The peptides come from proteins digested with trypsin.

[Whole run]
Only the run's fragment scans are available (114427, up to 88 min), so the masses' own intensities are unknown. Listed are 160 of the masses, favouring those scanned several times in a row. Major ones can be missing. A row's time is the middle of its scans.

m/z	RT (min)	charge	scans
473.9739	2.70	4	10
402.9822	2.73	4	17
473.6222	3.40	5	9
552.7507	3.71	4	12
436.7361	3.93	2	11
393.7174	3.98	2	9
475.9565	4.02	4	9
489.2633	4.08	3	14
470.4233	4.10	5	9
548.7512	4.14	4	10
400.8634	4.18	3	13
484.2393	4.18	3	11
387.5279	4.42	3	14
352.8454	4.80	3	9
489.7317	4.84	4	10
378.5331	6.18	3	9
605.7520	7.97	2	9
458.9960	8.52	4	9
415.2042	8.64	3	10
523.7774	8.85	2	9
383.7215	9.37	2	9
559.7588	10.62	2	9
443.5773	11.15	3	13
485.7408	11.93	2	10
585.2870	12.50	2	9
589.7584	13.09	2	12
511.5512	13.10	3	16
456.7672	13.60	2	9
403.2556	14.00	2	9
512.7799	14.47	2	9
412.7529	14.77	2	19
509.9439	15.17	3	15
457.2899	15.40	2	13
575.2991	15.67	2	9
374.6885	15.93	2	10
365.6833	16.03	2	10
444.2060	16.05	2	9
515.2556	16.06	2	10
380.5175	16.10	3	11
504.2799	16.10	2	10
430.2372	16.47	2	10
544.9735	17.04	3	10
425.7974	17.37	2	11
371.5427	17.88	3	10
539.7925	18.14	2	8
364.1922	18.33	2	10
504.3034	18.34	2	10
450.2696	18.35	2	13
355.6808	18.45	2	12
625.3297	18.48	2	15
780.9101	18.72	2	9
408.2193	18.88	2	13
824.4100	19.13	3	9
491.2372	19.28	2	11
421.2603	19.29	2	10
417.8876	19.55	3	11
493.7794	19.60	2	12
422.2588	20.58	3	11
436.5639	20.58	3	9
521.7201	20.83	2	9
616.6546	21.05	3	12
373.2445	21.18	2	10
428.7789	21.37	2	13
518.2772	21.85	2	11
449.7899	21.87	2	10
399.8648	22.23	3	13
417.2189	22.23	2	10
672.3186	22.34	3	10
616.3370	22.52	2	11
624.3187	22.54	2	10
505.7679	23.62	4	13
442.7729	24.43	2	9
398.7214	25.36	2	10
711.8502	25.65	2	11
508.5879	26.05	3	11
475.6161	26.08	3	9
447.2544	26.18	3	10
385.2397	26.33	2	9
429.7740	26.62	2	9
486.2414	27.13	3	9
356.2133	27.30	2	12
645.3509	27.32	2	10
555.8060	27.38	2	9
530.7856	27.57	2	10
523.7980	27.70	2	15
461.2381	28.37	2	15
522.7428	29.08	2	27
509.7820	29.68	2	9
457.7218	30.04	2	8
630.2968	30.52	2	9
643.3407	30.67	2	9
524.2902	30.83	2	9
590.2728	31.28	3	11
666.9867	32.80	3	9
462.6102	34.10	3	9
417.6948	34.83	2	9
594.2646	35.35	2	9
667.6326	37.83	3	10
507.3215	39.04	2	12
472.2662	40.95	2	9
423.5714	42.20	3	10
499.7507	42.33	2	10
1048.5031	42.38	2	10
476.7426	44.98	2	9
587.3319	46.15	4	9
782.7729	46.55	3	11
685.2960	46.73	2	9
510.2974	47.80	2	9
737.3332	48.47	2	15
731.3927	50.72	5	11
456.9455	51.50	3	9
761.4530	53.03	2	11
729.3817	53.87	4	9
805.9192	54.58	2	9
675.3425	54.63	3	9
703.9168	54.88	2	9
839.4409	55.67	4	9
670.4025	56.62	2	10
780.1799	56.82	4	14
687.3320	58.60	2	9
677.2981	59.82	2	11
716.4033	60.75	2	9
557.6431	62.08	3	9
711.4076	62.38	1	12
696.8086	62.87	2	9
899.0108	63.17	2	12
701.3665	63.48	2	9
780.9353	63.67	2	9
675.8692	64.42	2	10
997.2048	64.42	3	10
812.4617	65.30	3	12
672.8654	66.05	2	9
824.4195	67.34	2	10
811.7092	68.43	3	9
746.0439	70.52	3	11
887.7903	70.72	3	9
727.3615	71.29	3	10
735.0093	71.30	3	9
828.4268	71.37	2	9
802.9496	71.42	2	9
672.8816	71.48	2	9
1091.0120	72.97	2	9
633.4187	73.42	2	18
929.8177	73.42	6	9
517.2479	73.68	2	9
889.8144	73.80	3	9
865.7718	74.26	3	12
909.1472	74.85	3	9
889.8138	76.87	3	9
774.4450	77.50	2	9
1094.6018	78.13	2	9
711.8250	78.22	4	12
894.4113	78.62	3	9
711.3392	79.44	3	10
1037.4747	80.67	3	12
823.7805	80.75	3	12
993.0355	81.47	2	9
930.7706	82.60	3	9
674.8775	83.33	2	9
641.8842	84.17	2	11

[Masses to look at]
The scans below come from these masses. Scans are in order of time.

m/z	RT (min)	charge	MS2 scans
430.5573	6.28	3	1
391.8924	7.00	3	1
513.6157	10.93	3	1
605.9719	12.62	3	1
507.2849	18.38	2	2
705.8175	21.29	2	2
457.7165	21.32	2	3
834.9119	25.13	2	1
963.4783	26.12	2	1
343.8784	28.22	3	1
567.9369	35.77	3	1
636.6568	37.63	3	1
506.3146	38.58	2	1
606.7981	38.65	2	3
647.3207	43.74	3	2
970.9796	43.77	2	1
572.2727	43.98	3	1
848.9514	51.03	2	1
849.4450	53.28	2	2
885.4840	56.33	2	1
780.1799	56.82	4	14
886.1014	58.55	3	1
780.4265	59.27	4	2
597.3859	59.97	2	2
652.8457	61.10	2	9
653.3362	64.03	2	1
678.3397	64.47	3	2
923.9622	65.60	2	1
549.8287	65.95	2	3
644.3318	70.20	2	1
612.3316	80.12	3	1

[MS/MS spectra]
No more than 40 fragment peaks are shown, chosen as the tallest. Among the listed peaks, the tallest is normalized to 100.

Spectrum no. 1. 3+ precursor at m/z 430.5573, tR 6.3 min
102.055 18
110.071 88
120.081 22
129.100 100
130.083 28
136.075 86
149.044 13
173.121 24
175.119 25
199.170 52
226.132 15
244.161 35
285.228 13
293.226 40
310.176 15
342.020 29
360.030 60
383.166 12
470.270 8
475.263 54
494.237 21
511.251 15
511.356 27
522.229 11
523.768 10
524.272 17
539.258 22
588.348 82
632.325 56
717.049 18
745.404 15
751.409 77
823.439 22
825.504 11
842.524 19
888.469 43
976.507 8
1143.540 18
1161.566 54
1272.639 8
Possible peptides: {"KDGTHYLSNVR": "secure, 99%"}
Assigned peaks:
mz,ion
110.071,imm. H
136.075,imm. Y
175.119,y1
475.263,y4
522.229,b5-NH3
523.768,y9²⁺
539.258,b5
588.348,y5
751.409,y6
888.469,y7
1161.566,y10

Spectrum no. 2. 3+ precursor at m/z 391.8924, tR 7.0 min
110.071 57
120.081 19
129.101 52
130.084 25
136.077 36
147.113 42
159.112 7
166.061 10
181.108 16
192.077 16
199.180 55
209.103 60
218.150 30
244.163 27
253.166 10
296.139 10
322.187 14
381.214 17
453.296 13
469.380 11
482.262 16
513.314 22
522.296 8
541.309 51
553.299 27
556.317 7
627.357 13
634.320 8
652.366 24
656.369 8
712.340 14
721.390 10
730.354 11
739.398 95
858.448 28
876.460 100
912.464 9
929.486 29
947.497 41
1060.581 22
Possible peptides: {"LIAHSVATYAK": "secure, 99%"}
Assigned peaks:
mz,ion
110.071,imm. H
129.101,y1-H2O
130.084,y1-NH3
136.077,imm. Y
147.113,y1
181.108,internal-AH-CO
199.180,a2
209.103,internal-AH
218.150,y2
322.187,internal-IAH
381.214,y3
482.262,y4
553.299,y5
652.366,y6
721.390,y7-H2O
739.398,y7
858.448,y8-H2O
876.460,y8
929.486,y9-H2O
947.497,y9
1060.581,y10

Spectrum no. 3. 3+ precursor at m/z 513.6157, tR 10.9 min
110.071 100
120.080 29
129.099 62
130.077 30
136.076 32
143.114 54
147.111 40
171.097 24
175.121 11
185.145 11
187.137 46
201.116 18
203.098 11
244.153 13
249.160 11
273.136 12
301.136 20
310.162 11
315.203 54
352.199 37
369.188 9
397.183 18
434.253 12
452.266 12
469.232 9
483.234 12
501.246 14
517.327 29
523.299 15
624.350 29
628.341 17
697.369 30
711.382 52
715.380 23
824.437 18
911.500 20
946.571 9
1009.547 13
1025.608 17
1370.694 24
Possible peptides: {"TIHYISLSTAHPAK": "secure, 99%"}
Assigned peaks:
mz,ion
110.071,imm. H
136.076,imm. Y
147.111,y1
315.203,y3
352.199,b3
397.183,internal-STAH
434.253,y4-H2O
452.266,y4
501.246,internal-HYIS
523.299,y5
624.350,y6
628.341,b5
697.369,b6-H2O
711.382,y7
715.380,b6
911.500,y9

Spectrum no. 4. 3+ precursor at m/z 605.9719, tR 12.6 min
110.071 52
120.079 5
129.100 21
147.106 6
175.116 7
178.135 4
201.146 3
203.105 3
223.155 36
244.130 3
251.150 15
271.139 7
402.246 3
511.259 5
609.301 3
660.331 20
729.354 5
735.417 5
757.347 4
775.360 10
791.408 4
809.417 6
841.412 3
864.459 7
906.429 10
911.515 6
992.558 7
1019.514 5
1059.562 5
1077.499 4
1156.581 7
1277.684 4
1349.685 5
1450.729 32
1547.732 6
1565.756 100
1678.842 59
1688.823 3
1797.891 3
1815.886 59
Possible peptides: {"HIDTAAIYRN(+0.98)EEAVGR": "secure, 99%"}
Assigned peaks:
mz,ion
110.071,imm. H
175.116,y1
223.155,a2
244.130,internal-TAA
251.150,b2
402.246,y4
609.301,b6
660.331,y6
757.347,y7-H2O
775.360,y7
1077.499,y9-NH3
1156.581,b10
1349.685,y12
1450.729,y13
1565.756,y14
1678.842,y15

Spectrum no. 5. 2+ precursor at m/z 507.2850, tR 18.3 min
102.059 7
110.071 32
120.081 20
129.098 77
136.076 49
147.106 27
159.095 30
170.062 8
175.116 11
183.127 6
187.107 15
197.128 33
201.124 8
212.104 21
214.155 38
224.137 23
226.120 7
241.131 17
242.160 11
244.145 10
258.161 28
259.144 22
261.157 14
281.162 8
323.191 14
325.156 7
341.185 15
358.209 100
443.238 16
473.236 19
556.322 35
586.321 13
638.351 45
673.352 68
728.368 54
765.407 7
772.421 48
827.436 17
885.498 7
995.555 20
Possible peptides: {"QLVSLDPNK": "secure, 99%"}
Assigned peaks:
mz,ion
214.155,a2
224.137,b2-H2O
261.157,y2
341.185,y3-NH3
358.209,y3
473.236,y4
586.321,y5
638.351,b6-H2O
673.352,y6
772.421,y7
885.498,y8

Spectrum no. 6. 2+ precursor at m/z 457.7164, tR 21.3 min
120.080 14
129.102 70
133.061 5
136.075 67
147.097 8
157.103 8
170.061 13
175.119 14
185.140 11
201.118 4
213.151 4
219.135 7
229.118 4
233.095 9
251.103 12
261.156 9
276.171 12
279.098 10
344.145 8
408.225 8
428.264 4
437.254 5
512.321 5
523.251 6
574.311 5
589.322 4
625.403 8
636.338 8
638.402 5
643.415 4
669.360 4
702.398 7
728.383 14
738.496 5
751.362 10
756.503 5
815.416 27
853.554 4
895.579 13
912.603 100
Possible peptides: {"YDLDFKN": "probable, 95%"}
Assigned peaks:
mz,ion
120.080,imm. F
133.061,y1
136.075,imm. Y
251.103,a2
261.156,y2
279.098,b2
344.145,internal-DLD
408.225,y3
523.251,y4
636.338,y5
751.362,y6

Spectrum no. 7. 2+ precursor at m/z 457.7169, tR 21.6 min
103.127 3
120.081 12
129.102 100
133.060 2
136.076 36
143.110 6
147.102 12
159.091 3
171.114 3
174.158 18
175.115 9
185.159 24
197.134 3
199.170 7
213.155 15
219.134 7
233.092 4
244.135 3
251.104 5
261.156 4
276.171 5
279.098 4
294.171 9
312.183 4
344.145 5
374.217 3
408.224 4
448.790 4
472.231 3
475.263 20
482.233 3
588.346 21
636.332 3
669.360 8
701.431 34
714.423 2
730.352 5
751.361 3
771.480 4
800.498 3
Same precursor as scan 6 and at about the same time. Recurring here: that scan's b2, y1, y2, y3, y5 and y6.
Possible peptides: {"YDLDFKN": "favoured, 75%"}
Assigned peaks:
mz,ion
120.081,imm. F
133.060,y1
136.076,imm. Y
251.104,a2
261.156,y2
279.098,b2
408.224,y3
636.332,y5
751.361,y6

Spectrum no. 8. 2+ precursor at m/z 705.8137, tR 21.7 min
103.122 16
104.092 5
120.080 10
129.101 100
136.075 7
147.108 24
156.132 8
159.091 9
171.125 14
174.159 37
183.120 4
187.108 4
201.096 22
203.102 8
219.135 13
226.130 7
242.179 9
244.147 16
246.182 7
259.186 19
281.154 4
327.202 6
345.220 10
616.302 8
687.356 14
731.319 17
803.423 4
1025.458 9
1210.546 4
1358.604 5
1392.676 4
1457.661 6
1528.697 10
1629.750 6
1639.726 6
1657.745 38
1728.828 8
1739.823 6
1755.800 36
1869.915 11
Possible peptides: {"AEANFFN(+0.98)EDQPK": "favoured, 70%"}
Assigned peaks:
mz,ion
120.080,imm. F
129.101,y1-H2O
616.302,y5
731.319,y6
1025.458,y8
1210.546,y10

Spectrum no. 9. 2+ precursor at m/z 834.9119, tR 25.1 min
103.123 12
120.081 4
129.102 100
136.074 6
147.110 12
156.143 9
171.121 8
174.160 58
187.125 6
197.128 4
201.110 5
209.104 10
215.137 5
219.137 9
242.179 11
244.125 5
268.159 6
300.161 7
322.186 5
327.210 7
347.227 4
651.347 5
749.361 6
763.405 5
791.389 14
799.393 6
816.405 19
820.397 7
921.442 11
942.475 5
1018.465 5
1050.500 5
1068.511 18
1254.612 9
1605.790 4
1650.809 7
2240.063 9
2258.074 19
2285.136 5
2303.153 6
Possible peptides: {"ITAESVFTATSYNHK": "secure, 99%"}
Assigned peaks:
mz,ion
120.081,imm. F
129.102,y1-H2O
136.074,imm. Y
147.110,y1
197.128,b2-H2O
215.137,b2
749.361,y6
820.397,y7
921.442,y8
1050.500,y9-H2O
1068.511,y9
1254.612,y11

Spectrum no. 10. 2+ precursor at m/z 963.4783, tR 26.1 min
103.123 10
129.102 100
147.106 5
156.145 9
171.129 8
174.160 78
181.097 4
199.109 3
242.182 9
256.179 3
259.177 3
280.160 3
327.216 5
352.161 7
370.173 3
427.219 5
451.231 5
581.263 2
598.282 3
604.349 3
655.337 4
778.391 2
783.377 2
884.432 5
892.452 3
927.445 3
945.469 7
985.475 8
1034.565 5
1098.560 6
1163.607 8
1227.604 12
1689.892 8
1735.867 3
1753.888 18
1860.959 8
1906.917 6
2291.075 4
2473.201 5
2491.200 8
Possible peptides: {"GNPTVEVELTTEKGM(+15.99)FR at M+2": "probable, 90%"}
Assigned peaks:
mz,ion
352.161,b4-H2O
370.173,b4
451.231,b5-H2O
598.282,b6
783.377,y6
884.432,y7
985.475,y8
1034.565,y9-CH4SO
1098.560,y9
1163.607,y10-CH4SO
1227.604,y10
1735.867,y15-NH3

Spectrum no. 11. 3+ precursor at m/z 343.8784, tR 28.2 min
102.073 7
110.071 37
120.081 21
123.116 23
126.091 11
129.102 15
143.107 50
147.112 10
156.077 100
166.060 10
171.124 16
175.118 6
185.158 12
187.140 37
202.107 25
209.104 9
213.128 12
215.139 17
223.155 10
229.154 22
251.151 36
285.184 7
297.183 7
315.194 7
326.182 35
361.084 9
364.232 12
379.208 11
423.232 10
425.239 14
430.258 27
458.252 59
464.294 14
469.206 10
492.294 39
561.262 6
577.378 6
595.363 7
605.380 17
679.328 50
Possible peptides: {"IHIAGLVVAH": "secure, 99%"}
Assigned peaks:
mz,ion
110.071,imm. H
156.077,y1
209.104,y2-H2O
213.128,y4²⁺
223.155,a2
251.151,b2
326.182,y3
364.232,b3
379.208,internal-HIAG
492.294,b5
577.378,a6
595.363,y6
605.380,b6

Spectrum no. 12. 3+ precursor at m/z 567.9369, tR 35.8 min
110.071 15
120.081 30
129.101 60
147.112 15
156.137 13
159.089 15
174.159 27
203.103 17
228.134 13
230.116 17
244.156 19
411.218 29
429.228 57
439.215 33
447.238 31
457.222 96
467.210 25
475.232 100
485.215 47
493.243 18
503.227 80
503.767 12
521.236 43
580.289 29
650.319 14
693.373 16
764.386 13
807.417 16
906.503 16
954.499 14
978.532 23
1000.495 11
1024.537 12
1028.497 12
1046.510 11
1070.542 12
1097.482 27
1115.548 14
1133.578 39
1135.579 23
Possible peptides: {"FRFELNEDAMATEK at M+1": "probable, 90%"}
Assigned peaks:
mz,ion
120.081,imm. F
147.112,y1
580.289,b4
650.319,y6
693.373,b5
807.417,b6

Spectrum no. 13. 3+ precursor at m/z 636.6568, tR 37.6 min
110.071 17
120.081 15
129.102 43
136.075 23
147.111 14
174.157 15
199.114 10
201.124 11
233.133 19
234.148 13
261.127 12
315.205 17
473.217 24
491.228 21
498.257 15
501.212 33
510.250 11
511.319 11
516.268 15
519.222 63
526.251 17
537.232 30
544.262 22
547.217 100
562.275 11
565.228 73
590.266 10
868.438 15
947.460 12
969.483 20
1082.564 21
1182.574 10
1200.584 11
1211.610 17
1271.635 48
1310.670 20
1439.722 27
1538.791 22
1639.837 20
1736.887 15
Possible peptides: {"GNPTVEVELTTEKGMFR": "secure, 99%"}
Assigned peaks:
mz,ion
120.081,imm. F
510.250,y4
868.438,y7
969.483,y8
1082.564,y9
1211.610,y10
1310.670,y11
1439.722,y12
1538.791,y13
1639.837,y14
1736.887,y15

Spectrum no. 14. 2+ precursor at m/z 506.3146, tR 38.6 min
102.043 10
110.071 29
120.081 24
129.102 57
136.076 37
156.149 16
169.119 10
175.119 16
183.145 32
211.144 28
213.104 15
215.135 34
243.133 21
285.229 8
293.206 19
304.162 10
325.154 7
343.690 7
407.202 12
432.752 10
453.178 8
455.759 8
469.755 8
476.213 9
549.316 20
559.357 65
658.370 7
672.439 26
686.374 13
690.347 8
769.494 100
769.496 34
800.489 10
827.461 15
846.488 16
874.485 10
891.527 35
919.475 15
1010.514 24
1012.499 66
Possible peptides: {"IEPLLAVTR": "secure, 98%"}
Assigned peaks:
mz,ion
175.119,y1
243.133,b2
559.357,y5
672.439,y6
769.494,y7

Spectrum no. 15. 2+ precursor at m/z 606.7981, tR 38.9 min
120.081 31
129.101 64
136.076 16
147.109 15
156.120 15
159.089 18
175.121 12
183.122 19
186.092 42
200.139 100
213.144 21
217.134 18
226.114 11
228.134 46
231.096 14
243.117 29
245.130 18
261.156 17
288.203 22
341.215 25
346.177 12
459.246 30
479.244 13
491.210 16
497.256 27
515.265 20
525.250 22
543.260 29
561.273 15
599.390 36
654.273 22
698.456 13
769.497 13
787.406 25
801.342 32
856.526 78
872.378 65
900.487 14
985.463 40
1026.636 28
Possible peptides: {"NLIAFYDDNK": "secure, 99%"}
Assigned peaks:
mz,ion
120.081,imm. F
129.101,y1-H2O
136.076,imm. Y
200.139,a2
228.134,b2
261.156,y2
341.215,b3
491.210,y4
654.273,y5
801.342,y6
872.378,y7
985.463,y8

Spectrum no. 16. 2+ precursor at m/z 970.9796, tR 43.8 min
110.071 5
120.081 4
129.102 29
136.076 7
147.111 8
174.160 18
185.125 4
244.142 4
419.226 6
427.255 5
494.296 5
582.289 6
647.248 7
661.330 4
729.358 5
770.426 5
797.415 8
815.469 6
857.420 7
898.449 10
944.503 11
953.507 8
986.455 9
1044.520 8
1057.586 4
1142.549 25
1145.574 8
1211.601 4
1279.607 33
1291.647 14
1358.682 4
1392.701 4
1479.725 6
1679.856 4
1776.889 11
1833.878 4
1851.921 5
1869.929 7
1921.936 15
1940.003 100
Possible peptides: {"YPSLSIHGVEGAFYGSGAK at M+1": "secure, 99%"}
Assigned peaks:
mz,ion
110.071,imm. H
120.081,imm. F
129.102,y1-H2O
136.076,imm. Y
147.111,y1
419.226,y5
582.289,y6
729.358,y7
857.420,y9
986.455,y10
1142.549,y12
1211.601,b12
1279.607,y13
1358.682,b13
1392.701,y14
1479.725,y15
1679.856,y17
1776.889,y18

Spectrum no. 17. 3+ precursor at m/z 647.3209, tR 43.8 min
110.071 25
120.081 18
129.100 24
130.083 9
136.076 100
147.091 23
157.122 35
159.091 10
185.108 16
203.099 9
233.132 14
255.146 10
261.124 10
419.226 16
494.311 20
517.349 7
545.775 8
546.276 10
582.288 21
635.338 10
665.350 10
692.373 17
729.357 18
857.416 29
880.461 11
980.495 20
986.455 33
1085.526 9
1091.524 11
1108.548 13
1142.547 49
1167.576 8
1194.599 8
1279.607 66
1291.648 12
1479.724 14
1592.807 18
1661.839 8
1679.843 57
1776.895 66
Possible peptides: {"YPSLSIHGVEGAFYGSGAK": "secure, 99%"}
Assigned peaks:
mz,ion
110.071,imm. H
120.081,imm. F
136.076,imm. Y
233.132,a2
261.124,b2
419.226,y5
582.288,y6
729.357,y7
857.416,y9
986.455,y10
1085.526,y11
1142.547,y12
1279.607,y13
1479.724,y15
1592.807,y16
1661.839,y17-H2O
1679.843,y17
1776.895,y18

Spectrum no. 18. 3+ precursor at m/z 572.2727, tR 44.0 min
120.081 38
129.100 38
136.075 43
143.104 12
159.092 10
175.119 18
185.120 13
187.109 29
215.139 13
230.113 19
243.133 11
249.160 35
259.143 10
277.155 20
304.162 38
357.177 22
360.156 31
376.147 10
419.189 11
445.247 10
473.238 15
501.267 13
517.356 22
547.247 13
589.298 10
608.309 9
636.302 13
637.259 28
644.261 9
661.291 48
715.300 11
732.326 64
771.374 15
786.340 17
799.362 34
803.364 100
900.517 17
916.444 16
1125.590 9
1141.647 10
Possible peptides: {"IYYPDFIAANQDER": "secure, 99%"}
Assigned peaks:
mz,ion
120.081,imm. F
136.075,imm. Y
175.119,y1
249.160,a2
259.143,b2-H2O
277.155,b2
304.162,y2
360.156,internal-PDF
419.189,y3
473.238,internal-PDFI
547.247,y4
644.261,y5-NH3
661.291,y5
715.300,y6-NH3
732.326,y6
771.374,a6
786.340,y7-NH3
799.362,b6
803.364,y7
916.444,y8

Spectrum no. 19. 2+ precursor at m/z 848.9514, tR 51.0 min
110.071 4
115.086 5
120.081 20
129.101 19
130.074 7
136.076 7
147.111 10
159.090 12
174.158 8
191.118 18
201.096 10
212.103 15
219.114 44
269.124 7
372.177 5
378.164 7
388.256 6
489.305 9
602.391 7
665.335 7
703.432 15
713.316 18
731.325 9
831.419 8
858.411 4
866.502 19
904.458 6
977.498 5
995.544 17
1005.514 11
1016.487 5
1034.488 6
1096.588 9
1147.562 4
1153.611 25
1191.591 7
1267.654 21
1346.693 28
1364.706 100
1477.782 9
Possible peptides: {"FALPNGTEYTLTGIAK at M+1": "secure, 99%"}
Assigned peaks:
mz,ion
120.081,imm. F
129.101,y1-H2O
136.076,imm. Y
147.111,y1
191.118,a2
212.103,internal-PN
219.114,b2
269.124,internal-PNG
388.256,y4
489.305,y5
602.391,y6
703.432,y7
866.502,y8
995.544,y9
1096.588,y10
1153.611,y11
1267.654,y12
1346.693,y13-H2O
1364.706,y13
1477.782,y14

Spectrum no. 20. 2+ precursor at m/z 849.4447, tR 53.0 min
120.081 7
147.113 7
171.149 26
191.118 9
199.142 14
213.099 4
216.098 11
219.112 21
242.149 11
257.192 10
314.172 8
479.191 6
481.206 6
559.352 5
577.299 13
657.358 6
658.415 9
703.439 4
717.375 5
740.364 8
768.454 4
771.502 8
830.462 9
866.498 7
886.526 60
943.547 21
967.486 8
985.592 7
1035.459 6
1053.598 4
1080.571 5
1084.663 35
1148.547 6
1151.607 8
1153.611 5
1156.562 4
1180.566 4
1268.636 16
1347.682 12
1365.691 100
Possible peptides: {"FALPN(+0.98)GTEYTLTGIAK at M+1": "favoured, 80%"}
Assigned peaks:
mz,ion
120.081,imm. F
147.113,y1
191.118,a2
219.112,b2
242.149,internal-GIA
703.439,y7
866.498,y8
1153.611,y11
1268.636,y12
1347.682,y13-H2O
1365.691,y13

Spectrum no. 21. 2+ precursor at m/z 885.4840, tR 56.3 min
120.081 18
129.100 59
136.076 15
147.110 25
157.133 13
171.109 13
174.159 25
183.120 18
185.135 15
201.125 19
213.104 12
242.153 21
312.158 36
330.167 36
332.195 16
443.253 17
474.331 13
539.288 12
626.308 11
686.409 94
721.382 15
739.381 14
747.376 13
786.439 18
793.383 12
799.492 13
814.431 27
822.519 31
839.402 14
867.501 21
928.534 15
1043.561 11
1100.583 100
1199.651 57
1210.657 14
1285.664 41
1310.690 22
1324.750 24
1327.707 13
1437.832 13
Possible peptides: {"LSELQVGDEIPDLTLK": "secure, 99%"}
Assigned peaks:
mz,ion
147.110,y1
201.125,b2
312.158,b3-H2O
330.167,b3
443.253,b4
474.331,y4
686.409,y6
799.492,y7
928.534,y8
1043.561,y9
1100.583,y10
1199.651,y11
1310.690,y12-NH3
1327.707,y12

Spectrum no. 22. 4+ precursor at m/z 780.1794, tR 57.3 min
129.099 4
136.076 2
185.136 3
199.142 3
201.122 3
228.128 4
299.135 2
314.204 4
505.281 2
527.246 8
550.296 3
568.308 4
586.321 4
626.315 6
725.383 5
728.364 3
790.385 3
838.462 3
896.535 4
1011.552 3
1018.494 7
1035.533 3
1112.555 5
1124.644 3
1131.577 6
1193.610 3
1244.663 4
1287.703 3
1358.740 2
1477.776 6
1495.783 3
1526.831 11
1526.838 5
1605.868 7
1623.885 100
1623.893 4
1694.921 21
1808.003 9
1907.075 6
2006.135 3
Possible peptides: {"LNSASIPSNVEVVIAPPAAYLDHAVSLNKK": "probable, 90%"}
Assigned peaks:
mz,ion
136.076,imm. Y
199.142,internal-VV
201.122,internal-SI
299.135,internal-PSN
527.246,internal-PSNVE
568.308,b6-H2O
586.321,b6
626.315,internal-PSNVEV
896.535,y8
1011.552,y9
1112.555,b11
1124.644,y10
1193.610,b12-H2O
1287.703,y11
1358.740,y12
1477.776,b15-NH3
1526.831,y14
1605.868,y15-H2O
1623.885,y15
1694.921,y16
1808.003,y17
1907.075,y18
2006.135,y19

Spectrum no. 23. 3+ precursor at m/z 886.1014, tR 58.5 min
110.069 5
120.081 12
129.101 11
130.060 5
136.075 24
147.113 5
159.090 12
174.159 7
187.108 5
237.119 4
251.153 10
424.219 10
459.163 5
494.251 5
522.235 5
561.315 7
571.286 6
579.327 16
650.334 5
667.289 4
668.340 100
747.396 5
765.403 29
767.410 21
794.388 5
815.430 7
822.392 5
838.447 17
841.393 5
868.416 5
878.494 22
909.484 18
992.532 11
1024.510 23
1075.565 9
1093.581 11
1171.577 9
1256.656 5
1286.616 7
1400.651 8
Possible peptides: {"LHAGTVWINTYNDFDAAVPFGGYK": "secure, 99%"}
Assigned peaks:
mz,ion
110.069,imm. H
120.081,imm. F
129.101,y1-H2O
136.075,imm. Y
147.113,y1
159.090,imm. W
251.153,b2
424.219,y4
522.235,internal-PFGGY
561.315,b6-H2O
571.286,y5
579.327,b6
668.340,y6
747.396,b7-H2O
765.403,b7
767.410,y7
838.447,y8
878.494,b8
909.484,y9
992.532,b9
1024.510,y10
1075.565,b10-H2O
1093.581,b10
1171.577,y11
1256.656,b11
1286.616,y12
1400.651,y13

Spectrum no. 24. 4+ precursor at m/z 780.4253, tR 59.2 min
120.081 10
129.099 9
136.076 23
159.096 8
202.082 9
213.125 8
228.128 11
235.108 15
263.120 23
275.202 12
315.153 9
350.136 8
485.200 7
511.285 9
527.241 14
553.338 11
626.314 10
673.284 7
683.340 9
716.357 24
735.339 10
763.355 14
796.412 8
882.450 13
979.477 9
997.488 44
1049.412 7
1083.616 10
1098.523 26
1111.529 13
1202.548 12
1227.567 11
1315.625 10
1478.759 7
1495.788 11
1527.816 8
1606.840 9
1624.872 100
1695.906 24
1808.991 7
Possible peptides: {"LNSASIPSNVEVVIAPPAAYLDHAVSLN(+0.98)KK": "uncertain, 50%"}
Assigned peaks:
mz,ion
136.076,imm. Y
626.314,internal-PSNVEV
1527.816,y14
1624.872,y15
1695.906,y16
1808.991,y17

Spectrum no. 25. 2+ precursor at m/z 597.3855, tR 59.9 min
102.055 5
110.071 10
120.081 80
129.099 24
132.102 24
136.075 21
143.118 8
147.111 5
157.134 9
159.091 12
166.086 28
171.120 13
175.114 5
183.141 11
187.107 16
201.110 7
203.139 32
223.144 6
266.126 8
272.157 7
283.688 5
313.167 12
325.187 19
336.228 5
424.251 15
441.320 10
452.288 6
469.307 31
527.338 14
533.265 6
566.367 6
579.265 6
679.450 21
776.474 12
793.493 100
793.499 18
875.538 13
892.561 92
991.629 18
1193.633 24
Possible peptides: {"KLNIPINVVAL": "secure, 99%"}
Assigned peaks:
mz,ion
132.102,y1
203.139,y2
283.688,b5²⁺
325.187,internal-NIP
452.288,b4-NH3
566.367,b5
679.450,b6
776.474,b7-NH3
793.493,b7
875.538,b8-NH3
892.561,b8
991.629,b9

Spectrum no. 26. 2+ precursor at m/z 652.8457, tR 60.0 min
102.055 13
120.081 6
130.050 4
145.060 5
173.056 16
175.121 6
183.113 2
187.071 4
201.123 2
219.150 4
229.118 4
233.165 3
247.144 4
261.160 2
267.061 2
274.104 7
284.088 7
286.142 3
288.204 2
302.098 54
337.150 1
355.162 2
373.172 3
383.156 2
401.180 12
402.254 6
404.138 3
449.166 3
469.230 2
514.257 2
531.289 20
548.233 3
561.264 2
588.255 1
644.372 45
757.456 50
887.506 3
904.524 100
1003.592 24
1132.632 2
Possible peptides: {"DGEVFLLENLR": "secure, 99%"}
Assigned peaks:
mz,ion
102.055,imm. E
120.081,imm. F
145.060,a2
173.056,b2
175.121,y1
187.071,internal-GE
201.123,internal-EV-CO
219.150,internal-VF-CO
229.118,internal-EV
233.165,internal-FL-CO
247.144,internal-VF
261.160,internal-FL
274.104,a3
284.088,b3-H2O
288.204,y2
302.098,b3
383.156,b4-H2O
514.257,y4-NH3
531.289,y4
548.233,b5
644.372,y5
757.456,y6
887.506,y7-NH3
904.524,y7
1003.592,y8
1132.632,y9

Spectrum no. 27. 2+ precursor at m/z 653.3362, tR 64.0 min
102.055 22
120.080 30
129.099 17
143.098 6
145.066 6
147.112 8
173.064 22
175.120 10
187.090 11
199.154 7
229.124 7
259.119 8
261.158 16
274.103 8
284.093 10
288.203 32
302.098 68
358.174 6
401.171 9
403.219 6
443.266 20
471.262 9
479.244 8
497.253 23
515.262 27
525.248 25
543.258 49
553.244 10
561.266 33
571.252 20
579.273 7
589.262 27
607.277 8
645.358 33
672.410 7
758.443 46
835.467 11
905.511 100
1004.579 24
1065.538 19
Against scan 26, the neutral mass is about 0.98 Da heavier. Recurring here: that scan's b3, y1 and y2. Moved by the same mass: that scan's y5 to 645.358, y6 to 758.443, y7 to 905.511, y8 to 1004.579.
Possible peptides: {"DGEVFLLEN(+0.98)LR": "secure, 98%"}
Assigned peaks:
mz,ion
102.055,imm. E
120.080,imm. F
175.120,y1
261.158,internal-FL
274.103,a3
288.203,y2
302.098,b3
401.171,b4
645.358,y5
758.443,y6
905.511,y7
1004.579,y8

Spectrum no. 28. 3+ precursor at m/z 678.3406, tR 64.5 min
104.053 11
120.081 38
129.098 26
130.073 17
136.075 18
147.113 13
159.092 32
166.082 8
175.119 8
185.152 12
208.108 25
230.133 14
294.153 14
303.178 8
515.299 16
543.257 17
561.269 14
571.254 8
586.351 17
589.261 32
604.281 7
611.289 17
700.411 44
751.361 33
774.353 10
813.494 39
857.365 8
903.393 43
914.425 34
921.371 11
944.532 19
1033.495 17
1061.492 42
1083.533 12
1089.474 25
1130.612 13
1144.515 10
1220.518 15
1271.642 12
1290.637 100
Possible peptides: {"DRNPQYEWMLNALNLR": "probable, 90%"}
Assigned peaks:
mz,ion
104.053,imm. M
136.075,imm. Y
159.092,imm. W
175.119,y1
611.289,b5
700.411,y6
774.353,b6
813.494,y7
903.393,b7
944.532,y8
1089.474,b8
1130.612,y9
1220.518,b9

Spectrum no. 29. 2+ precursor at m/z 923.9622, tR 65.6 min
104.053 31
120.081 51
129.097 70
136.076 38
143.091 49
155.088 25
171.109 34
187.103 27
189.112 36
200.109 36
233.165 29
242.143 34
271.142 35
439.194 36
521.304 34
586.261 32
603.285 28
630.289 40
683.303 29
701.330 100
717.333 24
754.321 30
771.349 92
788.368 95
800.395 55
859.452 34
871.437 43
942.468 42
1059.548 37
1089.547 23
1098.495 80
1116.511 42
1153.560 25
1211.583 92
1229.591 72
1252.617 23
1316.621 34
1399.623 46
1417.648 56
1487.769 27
Possible peptides: {"GAAAANFNAPGSSLMGAVAAV": "probable, 90%"}
Assigned peaks:
mz,ion
104.053,imm. M
120.081,imm. F
271.142,b4
439.194,b6-NH3
586.261,b7-NH3
603.285,b7
717.333,b8
771.349,b9-NH3
788.368,b9
1059.548,y12
1098.495,b13-H2O
1116.511,b13
1211.583,b14-H2O
1229.591,b14
1399.623,b16-H2O
1417.648,b16

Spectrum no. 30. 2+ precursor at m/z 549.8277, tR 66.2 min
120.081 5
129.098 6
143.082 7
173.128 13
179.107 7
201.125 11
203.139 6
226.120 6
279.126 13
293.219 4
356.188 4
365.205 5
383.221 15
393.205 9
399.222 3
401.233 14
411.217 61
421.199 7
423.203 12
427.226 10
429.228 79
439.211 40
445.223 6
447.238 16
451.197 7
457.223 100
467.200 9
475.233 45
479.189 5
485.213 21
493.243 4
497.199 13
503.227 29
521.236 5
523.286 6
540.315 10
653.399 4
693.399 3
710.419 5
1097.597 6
Possible peptides: {"LGANAILGVSLA": "probable, 85%"}
Assigned peaks:
mz,ion
203.139,y2
356.188,b4
427.226,b5
523.286,b6-NH3
540.315,b6
653.399,b7
693.399,b8-NH3
710.419,b8

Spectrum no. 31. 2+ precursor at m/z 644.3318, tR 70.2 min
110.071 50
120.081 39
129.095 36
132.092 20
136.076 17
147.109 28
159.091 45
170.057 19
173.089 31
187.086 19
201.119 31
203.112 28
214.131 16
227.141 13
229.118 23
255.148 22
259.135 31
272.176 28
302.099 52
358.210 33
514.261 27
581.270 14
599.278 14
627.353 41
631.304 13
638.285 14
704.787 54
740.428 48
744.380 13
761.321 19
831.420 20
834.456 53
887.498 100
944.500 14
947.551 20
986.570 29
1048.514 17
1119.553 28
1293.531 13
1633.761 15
Compared with scan 26, the neutral mass is about 17.03 Da lighter. The peaks in common include that scan's b3. Shifted by that mass: that scan's y4 to 514.261, y5 to 627.353, y6 to 740.428, y7 to 887.498, y8 to 986.570.
Possible peptides: {"DGEVFLLEN(-17.03)LR": "favoured, 70%"}
Assigned peaks:
mz,ion
120.081,imm. F
302.099,b3
514.261,y4
627.353,y5
740.428,y6
887.498,y7
986.570,y8

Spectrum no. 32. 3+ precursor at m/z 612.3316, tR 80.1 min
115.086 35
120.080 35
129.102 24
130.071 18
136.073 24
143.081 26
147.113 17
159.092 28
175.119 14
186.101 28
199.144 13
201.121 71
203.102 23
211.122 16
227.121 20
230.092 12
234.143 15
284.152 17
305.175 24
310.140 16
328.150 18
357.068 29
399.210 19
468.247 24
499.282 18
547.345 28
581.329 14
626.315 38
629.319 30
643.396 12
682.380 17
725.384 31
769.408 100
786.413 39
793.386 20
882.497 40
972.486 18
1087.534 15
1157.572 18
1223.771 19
Possible peptides: {"EVPETIANVISTLYASK": "probable, 90%"}
Assigned peaks:
mz,ion
129.102,y1-H2O
147.113,y1
201.121,a2
234.143,y2
310.140,internal-PET-H2O
328.150,internal-PET
468.247,y4
581.329,y5
626.315,internal-PETIAN
682.380,y6
769.408,y7
882.497,y8

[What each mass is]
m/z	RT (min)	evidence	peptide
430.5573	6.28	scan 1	KDGTHYLSNVR
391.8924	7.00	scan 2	LIAHSVATYAK
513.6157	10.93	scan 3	TIHYISLSTAHPAK
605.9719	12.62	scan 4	HIDTAAIYRN(+0.98)EEAVGR
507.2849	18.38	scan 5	QLVSLDPNK
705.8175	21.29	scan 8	AEANFFN(+0.98)EDQPK (uncertain)
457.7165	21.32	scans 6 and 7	YDLDFKN
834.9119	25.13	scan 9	ITAESVFTATSYNHK
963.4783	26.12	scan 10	GNPTVEVELTTEKGM(+15.99)FR at M+2
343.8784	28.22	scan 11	IHIAGLVVAH
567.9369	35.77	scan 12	FRFELNEDAMATEK at M+1
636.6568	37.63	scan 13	GNPTVEVELTTEKGMFR
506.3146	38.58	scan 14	IEPLLAVTR
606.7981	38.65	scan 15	NLIAFYDDNK
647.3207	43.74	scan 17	YPSLSIHGVEGAFYGSGAK
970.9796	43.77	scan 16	YPSLSIHGVEGAFYGSGAK at M+1
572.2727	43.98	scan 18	IYYPDFIAANQDER
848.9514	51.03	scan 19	FALPNGTEYTLTGIAK at M+1
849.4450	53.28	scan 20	FALPN(+0.98)GTEYTLTGIAK at M+1 (uncertain)
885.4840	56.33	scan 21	LSELQVGDEIPDLTLK
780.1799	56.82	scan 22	LNSASIPSNVEVVIAPPAAYLDHAVSLNKK
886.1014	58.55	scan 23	LHAGTVWINTYNDFDAAVPFGGYK
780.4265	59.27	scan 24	LNSASIPSNVEVVIAPPAAYLDHAVSLN(+0.98)KK (only a guess)
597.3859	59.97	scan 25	KLNIPINVVAL
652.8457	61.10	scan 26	DGEVFLLENLR
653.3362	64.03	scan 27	DGEVFLLEN(+0.98)LR
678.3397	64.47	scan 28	DRNPQYEWMLNALNLR
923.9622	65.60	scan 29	GAAAANFNAPGSSLMGAVAAV
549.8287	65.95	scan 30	LGANAILGVSLA
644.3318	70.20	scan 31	DGEVFLLEN(-17.03)LR (uncertain)
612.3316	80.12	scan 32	EVPETIANVISTLYASK